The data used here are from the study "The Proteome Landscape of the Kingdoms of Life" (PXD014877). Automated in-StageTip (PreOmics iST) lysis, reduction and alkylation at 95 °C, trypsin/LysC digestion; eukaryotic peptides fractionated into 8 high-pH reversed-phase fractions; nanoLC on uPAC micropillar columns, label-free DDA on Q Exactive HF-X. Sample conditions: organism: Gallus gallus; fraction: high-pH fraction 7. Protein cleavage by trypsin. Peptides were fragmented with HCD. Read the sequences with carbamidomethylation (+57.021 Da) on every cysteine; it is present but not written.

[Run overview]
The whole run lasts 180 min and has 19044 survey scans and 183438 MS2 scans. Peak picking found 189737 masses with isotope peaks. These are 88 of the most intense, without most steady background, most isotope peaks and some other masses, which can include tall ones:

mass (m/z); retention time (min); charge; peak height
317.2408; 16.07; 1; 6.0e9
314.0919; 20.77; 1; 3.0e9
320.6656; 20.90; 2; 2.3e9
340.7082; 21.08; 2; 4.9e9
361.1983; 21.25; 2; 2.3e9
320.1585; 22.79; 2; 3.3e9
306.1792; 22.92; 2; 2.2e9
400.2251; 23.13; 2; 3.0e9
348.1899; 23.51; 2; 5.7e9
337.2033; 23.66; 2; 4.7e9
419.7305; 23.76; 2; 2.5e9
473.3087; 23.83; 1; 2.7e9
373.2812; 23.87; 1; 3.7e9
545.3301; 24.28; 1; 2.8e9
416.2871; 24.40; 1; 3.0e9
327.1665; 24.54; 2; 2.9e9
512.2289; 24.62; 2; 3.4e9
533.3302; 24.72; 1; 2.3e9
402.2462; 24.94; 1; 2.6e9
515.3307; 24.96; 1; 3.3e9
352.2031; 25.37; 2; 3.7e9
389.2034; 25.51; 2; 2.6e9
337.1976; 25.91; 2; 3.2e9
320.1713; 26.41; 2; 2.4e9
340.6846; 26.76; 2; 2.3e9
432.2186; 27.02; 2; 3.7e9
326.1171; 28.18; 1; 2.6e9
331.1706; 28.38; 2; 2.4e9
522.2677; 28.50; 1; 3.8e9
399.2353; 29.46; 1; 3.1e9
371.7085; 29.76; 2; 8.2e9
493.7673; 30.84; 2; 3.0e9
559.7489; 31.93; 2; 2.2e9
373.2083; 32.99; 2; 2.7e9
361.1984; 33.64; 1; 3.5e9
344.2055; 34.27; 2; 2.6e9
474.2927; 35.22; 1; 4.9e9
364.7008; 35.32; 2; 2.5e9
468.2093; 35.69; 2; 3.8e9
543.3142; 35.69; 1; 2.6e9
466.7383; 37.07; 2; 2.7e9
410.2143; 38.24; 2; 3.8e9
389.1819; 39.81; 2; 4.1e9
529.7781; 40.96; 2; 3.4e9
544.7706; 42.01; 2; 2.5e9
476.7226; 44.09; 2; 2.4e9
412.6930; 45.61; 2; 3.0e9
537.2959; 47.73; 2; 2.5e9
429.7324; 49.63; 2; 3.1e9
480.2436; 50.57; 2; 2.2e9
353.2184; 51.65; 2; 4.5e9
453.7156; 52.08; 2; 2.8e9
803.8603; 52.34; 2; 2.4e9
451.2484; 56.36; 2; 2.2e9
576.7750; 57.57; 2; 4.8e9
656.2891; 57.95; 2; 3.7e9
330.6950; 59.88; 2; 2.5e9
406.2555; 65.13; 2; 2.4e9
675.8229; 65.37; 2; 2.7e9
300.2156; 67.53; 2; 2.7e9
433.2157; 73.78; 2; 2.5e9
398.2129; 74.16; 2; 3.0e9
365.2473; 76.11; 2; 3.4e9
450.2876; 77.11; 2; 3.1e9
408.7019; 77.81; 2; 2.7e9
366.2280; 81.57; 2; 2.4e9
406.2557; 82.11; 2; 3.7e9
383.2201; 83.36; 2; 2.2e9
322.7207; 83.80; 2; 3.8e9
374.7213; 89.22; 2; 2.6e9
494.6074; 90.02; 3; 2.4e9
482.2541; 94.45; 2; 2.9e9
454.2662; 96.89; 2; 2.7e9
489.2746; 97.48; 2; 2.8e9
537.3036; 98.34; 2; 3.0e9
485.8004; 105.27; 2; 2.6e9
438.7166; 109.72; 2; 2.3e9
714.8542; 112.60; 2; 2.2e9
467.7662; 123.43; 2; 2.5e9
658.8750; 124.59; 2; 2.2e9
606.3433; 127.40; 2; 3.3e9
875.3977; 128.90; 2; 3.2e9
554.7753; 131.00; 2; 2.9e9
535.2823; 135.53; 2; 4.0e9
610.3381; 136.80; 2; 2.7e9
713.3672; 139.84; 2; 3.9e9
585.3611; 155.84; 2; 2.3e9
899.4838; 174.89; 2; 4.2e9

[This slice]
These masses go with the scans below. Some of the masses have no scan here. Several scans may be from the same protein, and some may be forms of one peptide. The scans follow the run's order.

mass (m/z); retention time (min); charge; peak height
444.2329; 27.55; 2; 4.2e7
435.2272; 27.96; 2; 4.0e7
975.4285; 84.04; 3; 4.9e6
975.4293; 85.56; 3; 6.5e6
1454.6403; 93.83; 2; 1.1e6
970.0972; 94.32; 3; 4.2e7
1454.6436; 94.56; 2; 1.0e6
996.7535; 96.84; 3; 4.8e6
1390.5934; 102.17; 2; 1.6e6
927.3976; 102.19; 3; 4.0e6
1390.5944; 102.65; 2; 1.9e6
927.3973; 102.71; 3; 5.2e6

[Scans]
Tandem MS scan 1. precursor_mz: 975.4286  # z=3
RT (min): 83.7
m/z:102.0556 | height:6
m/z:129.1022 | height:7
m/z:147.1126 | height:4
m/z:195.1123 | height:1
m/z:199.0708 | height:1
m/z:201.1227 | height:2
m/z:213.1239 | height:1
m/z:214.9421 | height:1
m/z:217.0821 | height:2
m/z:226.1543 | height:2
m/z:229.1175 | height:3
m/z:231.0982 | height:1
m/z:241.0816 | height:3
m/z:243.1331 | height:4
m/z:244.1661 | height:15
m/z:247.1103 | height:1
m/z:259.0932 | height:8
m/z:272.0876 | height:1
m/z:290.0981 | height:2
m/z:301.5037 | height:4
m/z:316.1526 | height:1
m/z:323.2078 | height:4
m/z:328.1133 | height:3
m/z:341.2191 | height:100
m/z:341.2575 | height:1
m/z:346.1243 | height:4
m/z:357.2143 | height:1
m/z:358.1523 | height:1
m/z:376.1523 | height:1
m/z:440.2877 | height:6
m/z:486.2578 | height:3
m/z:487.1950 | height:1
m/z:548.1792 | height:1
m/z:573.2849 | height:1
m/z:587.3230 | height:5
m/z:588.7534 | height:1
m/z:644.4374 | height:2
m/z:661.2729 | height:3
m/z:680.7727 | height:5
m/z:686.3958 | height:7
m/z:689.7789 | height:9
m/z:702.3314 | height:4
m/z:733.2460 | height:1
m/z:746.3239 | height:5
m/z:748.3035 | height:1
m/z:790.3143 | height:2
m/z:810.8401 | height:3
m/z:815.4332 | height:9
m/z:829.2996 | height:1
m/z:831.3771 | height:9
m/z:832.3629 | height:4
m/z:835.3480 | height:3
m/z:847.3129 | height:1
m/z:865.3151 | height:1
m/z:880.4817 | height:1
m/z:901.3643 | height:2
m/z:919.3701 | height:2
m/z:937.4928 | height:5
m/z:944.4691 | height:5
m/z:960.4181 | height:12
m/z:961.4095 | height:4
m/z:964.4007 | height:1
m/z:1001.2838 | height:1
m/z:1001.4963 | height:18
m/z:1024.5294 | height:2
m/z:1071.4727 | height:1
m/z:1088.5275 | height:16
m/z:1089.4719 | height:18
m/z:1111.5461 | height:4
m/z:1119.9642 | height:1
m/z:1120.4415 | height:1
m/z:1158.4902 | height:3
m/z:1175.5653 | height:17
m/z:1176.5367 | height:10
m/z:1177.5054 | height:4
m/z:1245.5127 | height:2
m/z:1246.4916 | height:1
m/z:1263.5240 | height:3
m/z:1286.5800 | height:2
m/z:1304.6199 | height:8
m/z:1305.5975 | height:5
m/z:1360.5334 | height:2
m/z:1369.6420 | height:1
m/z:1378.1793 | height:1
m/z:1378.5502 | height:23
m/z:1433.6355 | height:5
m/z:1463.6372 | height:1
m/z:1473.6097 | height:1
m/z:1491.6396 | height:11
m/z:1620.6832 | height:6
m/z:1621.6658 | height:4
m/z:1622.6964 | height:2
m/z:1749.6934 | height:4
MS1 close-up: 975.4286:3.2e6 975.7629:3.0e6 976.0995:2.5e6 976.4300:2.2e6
Peak annotations: 102.06: imm(E) | 129.10: y(1)-H2O | 147.11: y(1) | 195.11: internal PP | 199.07: internal ES-H2O | 201.12: internal VE-CO | 217.08: internal ES | 226.15: y(2)-H2O | 229.12: internal VE | 231.10: internal EE-CO | 241.08: internal EE-H2O | 243.13: internal LE | 244.17: y(2) | 247.11: internal VM(+15.99) | 259.09: internal EE | 272.09: internal SSD-H2O | 290.10: internal SSD | 316.15: internal SDL | 323.21: y(3)-H2O | 328.11: internal EES-H2O | 341.22: y(3) | 346.12: internal EES | 357.21: b(3) | 376.15: internal EVM(+15.99) | 440.29: y(4) | 486.26: b(4) | 573.28: b(5) | 587.32: y(5) | 588.75: b(10)++ | 680.77: b(12)-H2O++ | 686.40: y(6) | 689.78: b(12)++ | 702.33: b(6) | 746.32: b(13)++ | 810.84: b(14)++ | 815.43: y(7) | 831.38: b(7) | 880.48: y(8)-CH4SO | 944.47: y(8) | 960.42: b(8) | 1001.50: y(9) | 1024.53: y(10)-CH4SO | 1088.53: y(10) | 1089.47: b(9) | 1119.96: b(20)++ | 1158.49: b(10)-H2O | 1175.57: y(11) | 1245.51: b(11)-H2O | 1246.49: b(11)-NH3 | 1263.52: b(11) | 1286.58: y(12)-H2O | 1304.62: y(12) | 1360.53: b(12)-H2O | 1369.64: y(13)-CH4SO | 1378.55: b(12) | 1433.64: y(13) | 1463.64: a(13) | 1473.61: b(13)-H2O | 1491.64: b(13) | 1620.68: b(14)
Sequences that fit: {"KVEESEEEESSDLEESSGEEVM(+15.99)VPPK": 0.99}

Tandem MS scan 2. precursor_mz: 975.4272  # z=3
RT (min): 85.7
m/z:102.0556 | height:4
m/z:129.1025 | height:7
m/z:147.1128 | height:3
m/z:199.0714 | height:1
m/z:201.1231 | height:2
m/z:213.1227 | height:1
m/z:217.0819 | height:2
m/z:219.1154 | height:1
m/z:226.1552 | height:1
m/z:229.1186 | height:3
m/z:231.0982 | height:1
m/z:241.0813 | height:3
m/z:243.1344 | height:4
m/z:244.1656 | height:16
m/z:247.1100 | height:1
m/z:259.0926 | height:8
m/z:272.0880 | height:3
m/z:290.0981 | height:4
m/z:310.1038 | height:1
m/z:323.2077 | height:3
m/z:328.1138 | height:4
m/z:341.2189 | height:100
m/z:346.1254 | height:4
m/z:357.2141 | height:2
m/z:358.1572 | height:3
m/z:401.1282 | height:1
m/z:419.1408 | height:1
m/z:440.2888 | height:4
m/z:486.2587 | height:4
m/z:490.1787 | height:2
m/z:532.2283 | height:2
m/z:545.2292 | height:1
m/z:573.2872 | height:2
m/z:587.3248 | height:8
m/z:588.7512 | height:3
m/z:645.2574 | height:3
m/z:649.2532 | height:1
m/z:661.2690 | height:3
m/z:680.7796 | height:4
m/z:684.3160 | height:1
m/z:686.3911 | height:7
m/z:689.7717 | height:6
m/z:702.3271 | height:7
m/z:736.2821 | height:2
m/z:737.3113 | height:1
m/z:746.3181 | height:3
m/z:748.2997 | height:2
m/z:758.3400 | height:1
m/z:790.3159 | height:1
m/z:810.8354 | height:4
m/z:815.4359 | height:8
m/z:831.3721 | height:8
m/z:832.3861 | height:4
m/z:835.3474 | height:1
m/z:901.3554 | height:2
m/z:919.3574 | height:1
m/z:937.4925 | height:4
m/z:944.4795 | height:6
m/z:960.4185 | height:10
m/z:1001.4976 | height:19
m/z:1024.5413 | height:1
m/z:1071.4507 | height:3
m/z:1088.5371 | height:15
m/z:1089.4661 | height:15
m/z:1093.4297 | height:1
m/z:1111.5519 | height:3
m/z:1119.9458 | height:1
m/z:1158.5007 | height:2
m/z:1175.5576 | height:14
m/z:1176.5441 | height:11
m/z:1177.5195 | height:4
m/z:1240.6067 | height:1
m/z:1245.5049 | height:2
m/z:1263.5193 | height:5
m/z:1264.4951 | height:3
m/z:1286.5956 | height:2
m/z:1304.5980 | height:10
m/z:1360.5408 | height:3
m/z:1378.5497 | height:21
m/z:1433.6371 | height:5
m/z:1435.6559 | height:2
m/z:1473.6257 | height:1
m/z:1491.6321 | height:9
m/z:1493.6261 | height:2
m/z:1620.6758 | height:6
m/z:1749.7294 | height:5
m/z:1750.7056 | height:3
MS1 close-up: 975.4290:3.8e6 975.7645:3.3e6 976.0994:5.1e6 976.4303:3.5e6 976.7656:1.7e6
Same precursor as scan 1, but 2 min later. Shared peaks include scan 1's y(6), y(7), y(8), y(9), y(10), y(11), y(12) and y(13).
Peak annotations: 102.06: imm(E) | 129.10: y(1)-H2O | 147.11: y(1) | 199.07: internal ES-H2O | 201.12: internal VE-CO | 217.08: internal ES | 219.12: internal VM(+15.99)-CO | 226.16: y(2)-H2O | 229.12: internal VE | 231.10: internal EE-CO | 241.08: internal EE-H2O | 243.13: internal LE | 244.17: y(2) | 247.11: internal VM(+15.99) | 259.09: internal EE | 272.09: internal SSD-H2O | 290.10: internal SSD | 323.21: y(3)-H2O | 328.11: internal EES-H2O | 341.22: y(3) | 346.13: internal EES | 357.21: b(3) | 419.14: internal ESSD | 440.29: y(4) | 486.26: b(4) | 545.23: b(9)++ | 573.29: b(5) | 587.32: y(5) | 588.75: b(10)++ | 680.78: b(12)-H2O++ | 684.32: b(6)-H2O | 686.39: y(6) | 689.77: b(12)++ | 702.33: b(6) | 737.31: b(13)-H2O++ | 746.32: b(13)++ | 810.84: b(14)++ | 815.44: y(7) | 831.37: b(7) | 944.48: y(8) | 960.42: b(8) | 1001.50: y(9) | 1071.45: b(9)-H2O | 1088.54: y(10) | 1089.47: b(9) | 1119.95: b(20)++ | 1158.50: b(10)-H2O | 1175.56: y(11) | 1240.61: y(12)-CH4SO | 1245.50: b(11)-H2O | 1263.52: b(11) | 1286.60: y(12)-H2O | 1304.60: y(12) | 1360.54: b(12)-H2O | 1378.55: b(12) | 1433.64: y(13) | 1473.63: b(13)-H2O | 1491.63: b(13) | 1620.68: b(14) | 1749.73: b(15)
Sequences that fit: {"KVEESEEEESSDLEESSGEEVM(+15.99)VPPK": 0.99}

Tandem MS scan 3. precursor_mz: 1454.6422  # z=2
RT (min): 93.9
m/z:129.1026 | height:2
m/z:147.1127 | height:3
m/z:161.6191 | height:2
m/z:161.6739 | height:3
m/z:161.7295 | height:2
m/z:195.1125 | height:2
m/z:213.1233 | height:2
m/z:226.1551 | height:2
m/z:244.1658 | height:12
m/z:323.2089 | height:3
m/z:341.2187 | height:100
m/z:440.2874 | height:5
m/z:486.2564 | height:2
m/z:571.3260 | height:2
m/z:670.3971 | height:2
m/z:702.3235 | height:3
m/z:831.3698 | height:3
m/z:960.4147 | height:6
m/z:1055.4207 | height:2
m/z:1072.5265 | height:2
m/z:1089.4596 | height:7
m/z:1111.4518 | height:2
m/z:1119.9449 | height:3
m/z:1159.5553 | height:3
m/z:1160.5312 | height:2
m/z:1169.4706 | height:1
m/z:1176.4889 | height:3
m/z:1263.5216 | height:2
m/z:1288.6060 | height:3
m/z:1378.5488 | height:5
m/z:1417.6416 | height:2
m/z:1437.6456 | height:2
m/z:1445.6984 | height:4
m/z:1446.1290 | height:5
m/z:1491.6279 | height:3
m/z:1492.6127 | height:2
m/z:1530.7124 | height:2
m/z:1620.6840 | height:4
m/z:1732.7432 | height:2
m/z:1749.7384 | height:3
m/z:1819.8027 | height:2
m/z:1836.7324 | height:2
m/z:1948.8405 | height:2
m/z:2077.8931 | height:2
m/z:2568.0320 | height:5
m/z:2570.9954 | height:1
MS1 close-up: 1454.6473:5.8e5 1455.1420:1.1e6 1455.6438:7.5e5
Against scan 2, the neutral mass is about 15.99 Da lighter. The peaks in common include that scan's b(13), b(14), b(15), b(20)++, y(1), y(2), y(3) and y(4). Moved by the same mass: that scan's y(5) to 571.33, y(6) to 670.40, y(10) to 1072.53, y(11) to 1159.56, y(12) to 1288.61.
Peak annotations: 129.10: y(1)-H2O | 147.11: y(1) | 195.11: internal PP | 226.16: y(2)-H2O | 244.17: y(2) | 323.21: y(3)-H2O | 341.22: y(3) | 440.29: y(4) | 486.26: b(4) | 571.33: y(5) | 670.40: y(6) | 702.32: b(6) | 831.37: b(7) | 960.41: b(8) | 1055.42: b(19)++ | 1072.53: y(10) | 1089.46: b(9) | 1111.45: b(20)-NH3++ | 1119.94: b(20)++ | 1159.56: y(11) | 1169.47: b(21)++ | 1176.49: b(10) | 1263.52: b(11) | 1288.61: y(12) | 1378.55: b(12) | 1417.64: y(13) | 1446.13: parent-NH3++ | 1491.63: b(13) | 1530.71: y(14) | 1620.68: b(14) | 1749.74: b(15) | 1819.80: y(17) | 1836.73: b(16) | 1948.84: y(18) | 2077.89: y(19) | 2568.03: b(23)
Sequences that fit: {"KVEESEEEESSDLEESSGEEVMVPPK": 0.99}

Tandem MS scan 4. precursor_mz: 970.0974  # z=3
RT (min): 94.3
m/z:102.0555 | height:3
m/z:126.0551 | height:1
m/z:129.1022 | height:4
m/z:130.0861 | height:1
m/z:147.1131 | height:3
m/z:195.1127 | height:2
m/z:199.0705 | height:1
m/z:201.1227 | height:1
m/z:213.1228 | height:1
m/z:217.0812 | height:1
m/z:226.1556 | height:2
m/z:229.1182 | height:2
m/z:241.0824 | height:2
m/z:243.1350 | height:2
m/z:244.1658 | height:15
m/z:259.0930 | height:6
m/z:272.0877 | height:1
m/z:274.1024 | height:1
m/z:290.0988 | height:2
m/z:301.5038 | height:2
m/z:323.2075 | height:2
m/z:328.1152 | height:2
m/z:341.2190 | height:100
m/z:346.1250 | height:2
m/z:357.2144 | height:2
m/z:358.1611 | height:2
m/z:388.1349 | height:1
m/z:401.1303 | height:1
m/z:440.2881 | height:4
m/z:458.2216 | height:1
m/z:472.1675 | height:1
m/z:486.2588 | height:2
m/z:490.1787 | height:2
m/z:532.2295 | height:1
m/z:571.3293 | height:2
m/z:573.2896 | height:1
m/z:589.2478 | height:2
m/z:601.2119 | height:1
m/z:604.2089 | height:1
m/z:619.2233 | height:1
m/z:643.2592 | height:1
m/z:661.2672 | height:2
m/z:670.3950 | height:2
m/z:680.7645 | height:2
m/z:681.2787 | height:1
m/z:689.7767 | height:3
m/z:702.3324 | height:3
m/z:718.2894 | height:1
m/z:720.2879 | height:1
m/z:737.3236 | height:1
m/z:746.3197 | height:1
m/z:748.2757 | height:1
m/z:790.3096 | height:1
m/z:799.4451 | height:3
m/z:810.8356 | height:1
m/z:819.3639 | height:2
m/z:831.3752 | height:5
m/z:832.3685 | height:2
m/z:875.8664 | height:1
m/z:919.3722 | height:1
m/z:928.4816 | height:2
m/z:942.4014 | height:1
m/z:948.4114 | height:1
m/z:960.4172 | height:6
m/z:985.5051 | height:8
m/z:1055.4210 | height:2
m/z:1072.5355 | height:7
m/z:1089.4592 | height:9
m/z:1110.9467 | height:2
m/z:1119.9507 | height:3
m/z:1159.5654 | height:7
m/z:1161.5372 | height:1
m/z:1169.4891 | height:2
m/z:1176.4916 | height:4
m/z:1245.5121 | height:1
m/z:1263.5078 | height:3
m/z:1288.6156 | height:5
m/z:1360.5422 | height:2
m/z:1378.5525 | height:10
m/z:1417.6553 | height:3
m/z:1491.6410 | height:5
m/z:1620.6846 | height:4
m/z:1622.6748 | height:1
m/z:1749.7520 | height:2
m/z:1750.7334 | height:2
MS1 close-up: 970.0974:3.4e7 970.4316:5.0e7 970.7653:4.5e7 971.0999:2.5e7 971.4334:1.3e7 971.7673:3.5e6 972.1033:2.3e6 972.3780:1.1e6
Same neutral mass as scan 3, at another charge and at about the same time. The peaks in common include that scan's y(3), y(4), y(5), y(6), y(10), y(11), y(12) and y(13).
Peak annotations: 102.06: imm(E) | 129.10: y(1)-H2O | 130.09: y(1)-NH3 | 147.11: y(1) | 195.11: internal PP | 199.07: internal ES-H2O | 201.12: internal VE-CO | 217.08: internal ES | 226.16: y(2)-H2O | 229.12: internal VE | 241.08: internal EE-H2O | 243.14: internal LE | 244.17: y(2) | 259.09: internal EE | 272.09: internal SSD-H2O | 274.10: internal SGE | 290.10: internal SSD | 323.21: y(3)-H2O | 328.12: internal EES-H2O | 341.22: y(3) | 346.13: internal EES | 357.21: b(3) | 358.16: internal VEE | 388.13: internal EEE | 440.29: y(4) | 486.26: b(4) | 571.33: y(5) | 573.29: b(5) | 670.40: y(6) | 689.78: b(12)++ | 702.33: b(6) | 737.32: b(13)-H2O++ | 746.32: b(13)++ | 799.45: y(7) | 810.84: b(14)++ | 831.38: b(7) | 928.48: y(8) | 942.40: b(8)-H2O | 960.42: b(8) | 985.51: y(9) | 1055.42: b(19)++ | 1072.54: y(10) | 1089.46: b(9) | 1110.95: b(20)-H2O++ | 1119.95: b(20)++ | 1159.57: y(11) | 1169.49: b(21)++ | 1176.49: b(10) | 1245.51: b(11)-H2O | 1288.62: y(12) | 1360.54: b(12)-H2O | 1378.55: b(12) | 1417.66: y(13) | 1491.64: b(13) | 1620.68: b(14)
Sequences that fit: {"KVEESEEEESSDLEESSGEEVMVPPK": 0.99}

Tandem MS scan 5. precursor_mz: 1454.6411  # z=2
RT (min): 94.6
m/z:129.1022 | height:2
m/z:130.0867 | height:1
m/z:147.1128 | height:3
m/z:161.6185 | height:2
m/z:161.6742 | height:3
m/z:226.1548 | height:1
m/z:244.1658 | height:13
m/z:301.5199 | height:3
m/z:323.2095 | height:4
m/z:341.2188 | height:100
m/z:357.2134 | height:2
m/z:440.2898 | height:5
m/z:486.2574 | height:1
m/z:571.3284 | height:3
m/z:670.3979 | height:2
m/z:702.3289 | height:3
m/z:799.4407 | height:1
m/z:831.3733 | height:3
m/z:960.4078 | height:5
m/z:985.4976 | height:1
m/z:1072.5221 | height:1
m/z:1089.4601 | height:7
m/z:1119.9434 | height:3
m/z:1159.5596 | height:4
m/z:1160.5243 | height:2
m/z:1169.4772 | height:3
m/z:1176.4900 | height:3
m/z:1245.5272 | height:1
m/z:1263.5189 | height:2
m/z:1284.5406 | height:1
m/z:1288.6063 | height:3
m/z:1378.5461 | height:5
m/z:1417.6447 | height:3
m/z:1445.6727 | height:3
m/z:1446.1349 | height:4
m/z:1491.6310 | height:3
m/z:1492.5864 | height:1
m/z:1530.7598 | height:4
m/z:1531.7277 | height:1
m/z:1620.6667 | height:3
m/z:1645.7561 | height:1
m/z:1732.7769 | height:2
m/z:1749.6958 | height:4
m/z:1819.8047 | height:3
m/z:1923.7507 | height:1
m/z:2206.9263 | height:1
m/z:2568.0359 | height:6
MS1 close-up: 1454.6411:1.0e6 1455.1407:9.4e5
Same precursor as scan 3. The peaks in common include scan 3's y(4), y(5), y(6), y(10), y(11), y(12), y(13) and y(17).
Peak annotations: 129.10: y(1)-H2O | 130.09: y(1)-NH3 | 147.11: y(1) | 226.15: y(2)-H2O | 244.17: y(2) | 323.21: y(3)-H2O | 341.22: y(3) | 357.21: b(3) | 440.29: y(4) | 486.26: b(4) | 571.33: y(5) | 670.40: y(6) | 702.33: b(6) | 799.44: y(7) | 831.37: b(7) | 960.41: b(8) | 985.50: y(9) | 1072.52: y(10) | 1089.46: b(9) | 1119.94: b(20)++ | 1159.56: y(11) | 1169.48: b(21)++ | 1176.49: b(10) | 1245.53: b(11)-H2O | 1263.52: b(11) | 1284.54: b(23)++ | 1288.61: y(12) | 1378.55: b(12) | 1417.64: y(13) | 1446.13: parent-NH3++ | 1491.63: b(13) | 1530.76: y(14) | 1620.67: b(14) | 1645.76: y(15) | 1732.78: y(16) | 1749.70: b(15) | 1819.80: y(17) | 1923.75: b(17) | 2206.93: y(20) | 2568.04: b(23)
Sequences that fit: {"KVEESEEEESSDLEESSGEEVMVPPK": 0.99}

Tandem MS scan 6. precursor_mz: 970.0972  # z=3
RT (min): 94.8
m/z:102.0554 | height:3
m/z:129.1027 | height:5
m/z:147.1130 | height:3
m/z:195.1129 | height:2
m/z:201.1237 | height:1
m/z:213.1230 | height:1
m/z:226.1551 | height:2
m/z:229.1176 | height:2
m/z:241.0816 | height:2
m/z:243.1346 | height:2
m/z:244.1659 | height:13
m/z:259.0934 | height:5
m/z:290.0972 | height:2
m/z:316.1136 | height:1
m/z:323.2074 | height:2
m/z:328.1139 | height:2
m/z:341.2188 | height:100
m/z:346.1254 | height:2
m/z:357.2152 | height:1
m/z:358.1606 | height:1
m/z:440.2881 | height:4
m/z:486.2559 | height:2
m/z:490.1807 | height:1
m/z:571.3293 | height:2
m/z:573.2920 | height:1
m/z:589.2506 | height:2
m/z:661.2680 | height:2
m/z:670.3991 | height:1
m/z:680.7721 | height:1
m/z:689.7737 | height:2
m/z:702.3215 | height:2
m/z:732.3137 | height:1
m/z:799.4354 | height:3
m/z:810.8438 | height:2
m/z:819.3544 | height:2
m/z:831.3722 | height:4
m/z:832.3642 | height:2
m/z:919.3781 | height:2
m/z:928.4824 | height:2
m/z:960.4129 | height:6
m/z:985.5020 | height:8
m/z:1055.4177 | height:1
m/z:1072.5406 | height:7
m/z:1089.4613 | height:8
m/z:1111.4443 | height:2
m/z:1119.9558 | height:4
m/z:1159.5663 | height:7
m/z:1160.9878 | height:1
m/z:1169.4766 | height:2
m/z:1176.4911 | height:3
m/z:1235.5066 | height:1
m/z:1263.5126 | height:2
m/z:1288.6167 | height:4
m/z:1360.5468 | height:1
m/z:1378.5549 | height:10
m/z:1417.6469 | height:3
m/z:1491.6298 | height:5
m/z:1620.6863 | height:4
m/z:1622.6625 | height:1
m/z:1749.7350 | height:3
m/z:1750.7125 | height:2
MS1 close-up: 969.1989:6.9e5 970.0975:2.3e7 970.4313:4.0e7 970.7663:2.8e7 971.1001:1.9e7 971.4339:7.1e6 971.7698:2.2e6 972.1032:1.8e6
The same neutral mass as scan 3, in a different charge state. Shared peaks include that scan's y(3), y(4), y(5), y(6), y(10), y(11), y(12) and y(13).
Peak annotations: 102.06: imm(E) | 129.10: y(1)-H2O | 147.11: y(1) | 195.11: internal PP | 201.12: internal VE-CO | 226.16: y(2)-H2O | 229.12: internal VE | 241.08: internal EE-H2O | 243.13: internal LE | 244.17: y(2) | 259.09: internal EE | 290.10: internal SSD | 316.11: internal GEE | 323.21: y(3)-H2O | 328.11: internal EES-H2O | 341.22: y(3) | 346.13: internal EES | 357.22: b(3) | 358.16: internal VEE | 440.29: y(4) | 486.26: b(4) | 571.33: y(5) | 573.29: b(5) | 670.40: y(6) | 680.77: b(12)-H2O++ | 689.77: b(12)++ | 702.32: b(6) | 799.44: y(7) | 810.84: b(14)++ | 831.37: b(7) | 928.48: y(8) | 960.41: b(8) | 985.50: y(9) | 1055.42: b(19)++ | 1072.54: y(10) | 1089.46: b(9) | 1111.44: b(20)-NH3++ | 1119.96: b(20)++ | 1159.57: y(11) | 1160.99: b(21)-NH3++ | 1169.48: b(21)++ | 1176.49: b(10) | 1263.51: b(11) | 1288.62: y(12) | 1360.55: b(12)-H2O | 1378.55: b(12) | 1417.65: y(13) | 1491.63: b(13) | 1620.69: b(14) | 1749.74: b(15)
Sequences that fit: {"KVEESEEEESSDLEESSGEEVMVPPK": 0.99}

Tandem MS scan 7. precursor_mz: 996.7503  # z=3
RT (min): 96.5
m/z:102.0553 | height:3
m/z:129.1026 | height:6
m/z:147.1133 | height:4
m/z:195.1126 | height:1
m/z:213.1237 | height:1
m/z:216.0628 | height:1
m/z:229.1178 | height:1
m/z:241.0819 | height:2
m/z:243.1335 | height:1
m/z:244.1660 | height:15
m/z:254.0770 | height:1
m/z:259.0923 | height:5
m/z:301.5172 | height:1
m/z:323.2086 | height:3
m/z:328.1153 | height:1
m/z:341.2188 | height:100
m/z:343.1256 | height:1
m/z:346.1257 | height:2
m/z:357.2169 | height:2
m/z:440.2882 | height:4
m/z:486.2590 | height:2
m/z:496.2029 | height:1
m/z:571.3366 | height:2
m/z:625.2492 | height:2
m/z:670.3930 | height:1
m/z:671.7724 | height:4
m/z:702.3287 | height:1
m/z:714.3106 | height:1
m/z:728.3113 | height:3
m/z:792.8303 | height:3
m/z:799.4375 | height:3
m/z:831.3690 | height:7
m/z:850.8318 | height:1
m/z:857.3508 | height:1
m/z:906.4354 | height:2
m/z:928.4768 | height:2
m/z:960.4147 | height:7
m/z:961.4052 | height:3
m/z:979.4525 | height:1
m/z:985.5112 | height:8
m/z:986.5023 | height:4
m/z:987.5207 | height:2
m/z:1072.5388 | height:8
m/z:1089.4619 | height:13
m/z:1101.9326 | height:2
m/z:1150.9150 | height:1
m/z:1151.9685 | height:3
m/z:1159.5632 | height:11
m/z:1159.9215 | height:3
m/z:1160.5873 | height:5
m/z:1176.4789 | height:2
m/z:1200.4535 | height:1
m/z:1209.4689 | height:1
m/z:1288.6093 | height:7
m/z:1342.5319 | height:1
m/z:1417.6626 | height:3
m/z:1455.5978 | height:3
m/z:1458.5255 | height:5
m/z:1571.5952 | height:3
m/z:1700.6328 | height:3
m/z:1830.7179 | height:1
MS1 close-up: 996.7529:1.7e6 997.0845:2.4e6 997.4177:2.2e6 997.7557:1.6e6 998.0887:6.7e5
Compared with scan 4, this peptide measures about 79.96 Da heavier. Shared peaks include scan 4's y(6), y(7), y(8), y(9), y(10), y(11), y(12) and y(13). Moved by the same mass, divided by the ion's charge: that scan's b(12) to 1458.53, b(13) to 1571.60, b(14) to 1700.63, b(14)++ to 850.83, b(20)++ to 1159.92.
Peak annotations: 102.06: imm(E) | 129.10: y(1)-H2O | 147.11: y(1) | 195.11: internal PP | 229.12: internal VE | 241.08: internal EE-H2O | 243.13: internal LE | 244.17: y(2) | 259.09: internal EE | 323.21: y(3)-H2O | 328.12: internal EES-H2O | 341.22: y(3) | 346.13: internal EES | 357.22: b(3) | 440.29: y(4) | 486.26: b(4) | 571.34: y(5) | 670.39: y(6) | 702.33: b(6) | 799.44: y(7) | 831.37: b(7) | 850.83: b(14)++ | 928.48: y(8) | 960.41: b(8) | 985.51: y(9) | 1072.54: y(10) | 1089.46: b(9) | 1150.92: b(20)-H2O++ | 1159.56: y(11) | 1159.92: b(20)++ | 1176.48: b(10) | 1200.45: b(21)-H2O++ | 1209.47: b(21)++ | 1288.61: y(12) | 1417.66: y(13) | 1458.53: b(12) | 1571.60: b(13) | 1700.63: b(14)
Sequences that fit: {"KVEESEEEESS(+79.97)DLEESSGEEVMVPPK": 0.75, "KVEESEEEES(+79.97)SDLEESSGEEVMVPPK": 0.25}

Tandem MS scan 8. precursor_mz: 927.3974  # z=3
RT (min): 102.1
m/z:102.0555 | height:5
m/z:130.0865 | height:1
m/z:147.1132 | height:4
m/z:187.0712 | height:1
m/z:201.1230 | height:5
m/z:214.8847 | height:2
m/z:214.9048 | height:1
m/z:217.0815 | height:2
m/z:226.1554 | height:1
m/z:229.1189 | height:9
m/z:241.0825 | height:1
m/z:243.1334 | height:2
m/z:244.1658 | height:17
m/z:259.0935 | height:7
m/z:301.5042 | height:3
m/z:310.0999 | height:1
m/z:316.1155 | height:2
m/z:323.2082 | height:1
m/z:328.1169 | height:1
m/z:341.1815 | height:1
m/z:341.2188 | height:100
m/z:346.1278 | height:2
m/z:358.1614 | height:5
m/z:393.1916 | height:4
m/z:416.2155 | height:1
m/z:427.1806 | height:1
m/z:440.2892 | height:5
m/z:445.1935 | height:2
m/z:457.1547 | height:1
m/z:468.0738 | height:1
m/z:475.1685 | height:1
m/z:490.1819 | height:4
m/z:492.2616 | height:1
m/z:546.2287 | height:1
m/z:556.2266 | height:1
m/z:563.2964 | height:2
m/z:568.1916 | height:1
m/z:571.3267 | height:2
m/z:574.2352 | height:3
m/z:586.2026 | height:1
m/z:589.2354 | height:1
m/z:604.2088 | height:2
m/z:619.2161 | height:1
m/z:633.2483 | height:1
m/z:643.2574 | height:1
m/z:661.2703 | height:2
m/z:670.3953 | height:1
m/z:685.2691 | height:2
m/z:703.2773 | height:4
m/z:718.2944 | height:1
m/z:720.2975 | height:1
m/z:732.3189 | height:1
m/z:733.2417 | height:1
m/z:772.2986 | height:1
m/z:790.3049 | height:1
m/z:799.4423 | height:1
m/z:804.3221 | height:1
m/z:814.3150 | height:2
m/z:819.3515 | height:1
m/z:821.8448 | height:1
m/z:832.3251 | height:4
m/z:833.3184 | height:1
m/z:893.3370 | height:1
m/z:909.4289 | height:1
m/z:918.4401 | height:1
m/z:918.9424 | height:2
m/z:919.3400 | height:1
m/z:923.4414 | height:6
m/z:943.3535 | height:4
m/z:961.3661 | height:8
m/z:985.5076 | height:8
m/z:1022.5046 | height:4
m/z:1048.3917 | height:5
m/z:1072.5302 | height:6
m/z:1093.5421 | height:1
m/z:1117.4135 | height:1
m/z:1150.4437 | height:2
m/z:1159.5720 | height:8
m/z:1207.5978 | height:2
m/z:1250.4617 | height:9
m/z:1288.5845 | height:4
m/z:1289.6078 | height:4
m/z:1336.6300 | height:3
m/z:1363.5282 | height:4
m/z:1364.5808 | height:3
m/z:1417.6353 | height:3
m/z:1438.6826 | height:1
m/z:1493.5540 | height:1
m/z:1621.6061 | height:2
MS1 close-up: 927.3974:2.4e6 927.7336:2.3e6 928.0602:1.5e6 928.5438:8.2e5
Compared with scan 5, the neutral mass is about 128.10 Da lighter. Shared peaks include scan 5's y(5), y(6), y(7), y(9), y(10), y(11), y(12) and y(13). Shifted by that mass: scan 5's b(3) to 229.12 (b(2) here), b(4) to 358.16 (b(3) here), b(6) to 574.24 (b(5) here), b(7) to 703.28 (b(6) here), b(8) to 832.33 (b(7) here).
Peak annotations: 102.06: imm(E) | 130.09: y(1)-NH3 | 147.11: y(1) | 187.07: internal GE | 201.12: a(2) | 217.08: internal ES | 226.16: y(2)-H2O | 229.12: b(2) | 241.08: internal EE-H2O | 243.13: internal LE | 244.17: y(2) | 259.09: internal EE | 316.12: internal GEE | 323.21: y(3)-H2O | 328.12: internal EES-H2O | 341.22: y(3) | 346.13: internal EES | 358.16: b(3) | 427.18: b(4)-H2O | 440.29: y(4) | 445.19: b(4) | 475.17: internal EESE | 556.23: b(5)-H2O | 571.33: y(5) | 574.24: b(5) | 670.40: y(6) | 685.27: b(6)-H2O | 703.28: b(6) | 799.44: y(7) | 804.32: a(7) | 814.32: b(7)-H2O | 832.33: b(7) | 943.35: b(8)-H2O | 961.37: b(8) | 985.51: y(9) | 1048.39: b(9) | 1072.53: y(10) | 1117.41: b(10)-H2O | 1159.57: y(11) | 1250.46: b(11) | 1288.58: y(12) | 1363.53: b(12) | 1417.64: y(13) | 1621.61: b(14)
Sequences that fit: {"VEESEEEESSDLEESSGEEVMVPPK": 0.99}

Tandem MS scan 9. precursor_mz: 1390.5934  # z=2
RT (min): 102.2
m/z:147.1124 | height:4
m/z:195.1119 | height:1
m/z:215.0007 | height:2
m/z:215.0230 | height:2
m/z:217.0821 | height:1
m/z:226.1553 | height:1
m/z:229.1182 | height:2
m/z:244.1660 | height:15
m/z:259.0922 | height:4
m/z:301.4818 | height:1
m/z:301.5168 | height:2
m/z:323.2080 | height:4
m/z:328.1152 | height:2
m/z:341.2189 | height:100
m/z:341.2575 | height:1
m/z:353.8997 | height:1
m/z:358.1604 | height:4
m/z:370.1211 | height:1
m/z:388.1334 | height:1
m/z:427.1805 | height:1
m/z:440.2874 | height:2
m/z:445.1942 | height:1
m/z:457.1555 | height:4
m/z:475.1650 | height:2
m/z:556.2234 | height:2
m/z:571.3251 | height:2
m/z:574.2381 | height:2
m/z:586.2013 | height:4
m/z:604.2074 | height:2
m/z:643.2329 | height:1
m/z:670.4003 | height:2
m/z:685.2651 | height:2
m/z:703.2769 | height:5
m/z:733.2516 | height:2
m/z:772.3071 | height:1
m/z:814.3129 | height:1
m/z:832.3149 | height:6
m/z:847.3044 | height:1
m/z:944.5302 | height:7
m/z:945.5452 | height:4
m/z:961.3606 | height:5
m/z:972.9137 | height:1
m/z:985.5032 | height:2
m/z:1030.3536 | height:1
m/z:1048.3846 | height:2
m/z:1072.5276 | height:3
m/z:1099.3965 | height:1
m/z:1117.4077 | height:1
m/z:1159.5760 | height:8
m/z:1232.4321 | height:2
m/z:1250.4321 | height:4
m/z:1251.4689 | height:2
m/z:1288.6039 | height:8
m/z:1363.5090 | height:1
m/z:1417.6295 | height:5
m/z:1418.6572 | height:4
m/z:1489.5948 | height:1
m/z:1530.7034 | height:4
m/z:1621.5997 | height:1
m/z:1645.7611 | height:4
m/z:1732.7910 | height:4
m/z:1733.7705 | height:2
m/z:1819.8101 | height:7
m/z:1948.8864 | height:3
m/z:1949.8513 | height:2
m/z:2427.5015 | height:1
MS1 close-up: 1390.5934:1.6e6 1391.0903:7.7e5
Same neutral mass as scan 8, at another charge and at about the same time. The peaks in common include that scan's y(4), y(5), y(6), y(9), y(10), y(11), y(12) and y(13).
Peak annotations: 147.11: y(1) | 195.11: internal PP | 217.08: internal ES | 226.16: y(2)-H2O | 229.12: b(2) | 244.17: y(2) | 259.09: internal EE | 323.21: y(3)-H2O | 341.22: y(3) | 358.16: b(3) | 370.12: internal EEE-H2O | 388.13: internal EEE | 427.18: b(4)-H2O | 440.29: y(4) | 445.19: b(4) | 475.17: internal EESE | 556.22: b(5)-H2O | 571.33: y(5) | 574.24: b(5) | 670.40: y(6) | 685.27: b(6)-H2O | 703.28: b(6) | 814.31: b(7)-H2O | 832.31: b(7) | 961.36: b(8) | 985.50: y(9) | 1048.38: b(9) | 1072.53: y(10) | 1117.41: b(10)-H2O | 1159.58: y(11) | 1232.43: b(11)-H2O | 1250.43: b(11) | 1288.60: y(12) | 1417.63: y(13) | 1621.60: b(14) | 1645.76: y(15) | 1732.79: y(16) | 1819.81: y(17) | 1948.89: y(18)
Sequences that fit: {"VEESEEEESSDLEESSGEEVMVPPK": 0.99}

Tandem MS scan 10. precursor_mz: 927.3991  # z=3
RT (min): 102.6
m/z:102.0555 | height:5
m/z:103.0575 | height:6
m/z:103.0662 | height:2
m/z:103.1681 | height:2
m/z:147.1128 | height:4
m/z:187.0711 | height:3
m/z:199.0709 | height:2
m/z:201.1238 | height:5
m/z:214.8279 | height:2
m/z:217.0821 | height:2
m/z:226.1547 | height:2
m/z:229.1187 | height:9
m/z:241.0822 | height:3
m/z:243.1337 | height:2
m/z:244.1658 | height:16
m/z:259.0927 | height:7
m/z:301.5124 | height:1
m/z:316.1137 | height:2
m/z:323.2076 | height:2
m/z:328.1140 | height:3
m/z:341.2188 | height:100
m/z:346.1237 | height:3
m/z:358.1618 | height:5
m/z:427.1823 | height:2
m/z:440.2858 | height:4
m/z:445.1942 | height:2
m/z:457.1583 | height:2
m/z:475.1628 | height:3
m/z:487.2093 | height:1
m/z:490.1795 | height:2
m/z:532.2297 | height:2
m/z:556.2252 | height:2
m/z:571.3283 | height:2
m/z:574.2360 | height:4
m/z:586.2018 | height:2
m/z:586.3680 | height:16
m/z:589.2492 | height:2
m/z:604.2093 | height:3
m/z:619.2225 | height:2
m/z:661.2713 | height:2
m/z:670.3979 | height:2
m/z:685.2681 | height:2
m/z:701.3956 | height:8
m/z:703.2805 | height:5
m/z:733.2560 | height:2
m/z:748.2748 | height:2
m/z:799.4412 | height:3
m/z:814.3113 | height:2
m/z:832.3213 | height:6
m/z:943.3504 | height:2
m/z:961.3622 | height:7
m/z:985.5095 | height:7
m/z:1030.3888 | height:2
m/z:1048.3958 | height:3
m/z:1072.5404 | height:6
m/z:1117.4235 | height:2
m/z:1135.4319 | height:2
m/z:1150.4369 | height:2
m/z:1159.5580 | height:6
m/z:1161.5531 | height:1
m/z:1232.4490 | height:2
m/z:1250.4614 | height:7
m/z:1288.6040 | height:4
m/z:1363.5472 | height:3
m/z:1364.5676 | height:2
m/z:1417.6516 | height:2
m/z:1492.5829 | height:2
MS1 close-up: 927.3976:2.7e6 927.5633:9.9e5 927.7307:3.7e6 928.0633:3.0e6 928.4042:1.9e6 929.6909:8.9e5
Same neutral mass as scan 9, in a different charge state and at about the same time. Shared peaks include scan 9's y(4), y(5), y(6), y(9), y(10), y(11), y(12) and y(13).
Peak annotations: 102.06: imm(E) | 147.11: y(1) | 187.07: internal GE | 199.07: internal ES-H2O | 201.12: a(2) | 217.08: internal ES | 226.15: y(2)-H2O | 229.12: b(2) | 241.08: internal EE-H2O | 243.13: internal LE | 244.17: y(2) | 259.09: internal EE | 316.11: internal GEE | 323.21: y(3)-H2O | 328.11: internal EES-H2O | 341.22: y(3) | 346.12: internal EES | 358.16: b(3) | 427.18: b(4)-H2O | 440.29: y(4) | 445.19: b(4) | 556.23: b(5)-H2O | 571.33: y(5) | 574.24: b(5) | 670.40: y(6) | 685.27: b(6)-H2O | 703.28: b(6) | 799.44: y(7) | 814.31: b(7)-H2O | 832.32: b(7) | 943.35: b(8)-H2O | 961.36: b(8) | 985.51: y(9) | 1030.39: b(9)-H2O | 1048.40: b(9) | 1072.54: y(10) | 1117.42: b(10)-H2O | 1135.43: b(10) | 1159.56: y(11) | 1232.45: b(11)-H2O | 1250.46: b(11) | 1288.60: y(12) | 1363.55: b(12) | 1417.65: y(13) | 1492.58: b(13)
Sequences that fit: {"VEESEEEESSDLEESSGEEVMVPPK": 0.99}

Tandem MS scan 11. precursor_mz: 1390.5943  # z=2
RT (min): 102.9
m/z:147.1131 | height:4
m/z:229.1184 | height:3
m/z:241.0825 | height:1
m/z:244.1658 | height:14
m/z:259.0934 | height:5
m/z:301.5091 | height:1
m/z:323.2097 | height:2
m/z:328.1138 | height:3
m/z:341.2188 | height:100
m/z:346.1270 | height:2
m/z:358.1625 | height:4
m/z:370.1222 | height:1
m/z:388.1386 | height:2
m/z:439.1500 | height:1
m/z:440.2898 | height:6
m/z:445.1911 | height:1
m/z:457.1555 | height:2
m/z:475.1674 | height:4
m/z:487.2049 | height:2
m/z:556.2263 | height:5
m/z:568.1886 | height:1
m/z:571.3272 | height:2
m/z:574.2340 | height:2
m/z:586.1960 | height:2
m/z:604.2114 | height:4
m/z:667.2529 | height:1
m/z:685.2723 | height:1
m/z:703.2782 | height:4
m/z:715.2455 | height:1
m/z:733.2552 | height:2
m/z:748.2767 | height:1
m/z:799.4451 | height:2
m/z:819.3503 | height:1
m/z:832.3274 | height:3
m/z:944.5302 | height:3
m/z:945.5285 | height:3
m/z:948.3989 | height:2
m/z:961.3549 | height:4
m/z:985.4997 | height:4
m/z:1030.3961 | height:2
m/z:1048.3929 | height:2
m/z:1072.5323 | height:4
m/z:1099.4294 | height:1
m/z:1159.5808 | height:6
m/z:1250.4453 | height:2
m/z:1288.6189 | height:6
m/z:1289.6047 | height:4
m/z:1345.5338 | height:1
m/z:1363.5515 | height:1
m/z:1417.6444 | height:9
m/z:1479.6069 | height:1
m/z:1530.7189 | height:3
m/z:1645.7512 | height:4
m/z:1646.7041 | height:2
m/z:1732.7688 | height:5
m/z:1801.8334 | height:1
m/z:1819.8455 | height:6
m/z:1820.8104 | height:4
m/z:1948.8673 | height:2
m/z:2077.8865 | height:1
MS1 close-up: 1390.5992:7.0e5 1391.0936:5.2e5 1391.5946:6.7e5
Same neutral mass as scan 10, in a different charge state and at about the same time. Shared peaks include that scan's y(4), y(5), y(7), y(9), y(10), y(11), y(12) and y(13).
Peak annotations: 147.11: y(1) | 229.12: b(2) | 241.08: internal EE-H2O | 244.17: y(2) | 259.09: internal EE | 323.21: y(3)-H2O | 328.11: internal EES-H2O | 341.22: y(3) | 346.13: internal EES | 358.16: b(3) | 440.29: y(4) | 445.19: b(4) | 475.17: internal EESE | 487.20: internal DLEE | 556.23: b(5)-H2O | 571.33: y(5) | 574.23: b(5) | 685.27: b(6)-H2O | 703.28: b(6) | 799.45: y(7) | 832.33: b(7) | 961.35: b(8) | 985.50: y(9) | 1030.40: b(9)-H2O | 1048.39: b(9) | 1072.53: y(10) | 1159.58: y(11) | 1250.45: b(11) | 1288.62: y(12) | 1345.53: b(12)-H2O | 1363.55: b(12) | 1417.64: y(13) | 1530.72: y(14) | 1645.75: y(15) | 1732.77: y(16) | 1801.83: y(17)-H2O | 1819.85: y(17) | 1948.87: y(18) | 2077.89: y(19)
Sequences that fit: {"VEESEEEESSDLEESSGEEVMVPPK": 0.99}

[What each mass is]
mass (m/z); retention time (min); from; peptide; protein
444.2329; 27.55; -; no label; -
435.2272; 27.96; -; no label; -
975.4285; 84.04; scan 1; KVEESEEEESSDLEESSGEEVM(+15.99)VPPK; NCL
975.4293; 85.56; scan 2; KVEESEEEESSDLEESSGEEVM(+15.99)VPPK; NCL
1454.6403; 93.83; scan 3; KVEESEEEESSDLEESSGEEVMVPPK; NCL
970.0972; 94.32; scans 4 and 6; KVEESEEEESSDLEESSGEEVMVPPK; NCL
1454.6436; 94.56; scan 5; KVEESEEEESSDLEESSGEEVMVPPK; NCL
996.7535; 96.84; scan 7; KVEESEEEESS(+79.97)DLEESSGEEVMVPPK (site uncertain); NCL
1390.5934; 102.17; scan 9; VEESEEEESSDLEESSGEEVMVPPK; NCL
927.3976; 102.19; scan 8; VEESEEEESSDLEESSGEEVMVPPK; NCL
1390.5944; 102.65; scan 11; VEESEEEESSDLEESSGEEVMVPPK; NCL
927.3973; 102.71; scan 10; VEESEEEESSDLEESSGEEVMVPPK; NCL

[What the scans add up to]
- Scans 1, 2, 3, 4, 5, 6, 7, 8, 9, 10 and 11: 2 peptides of Nucleolin (NCL, P15771). These scans cover residues 23-48 of its 694 residues.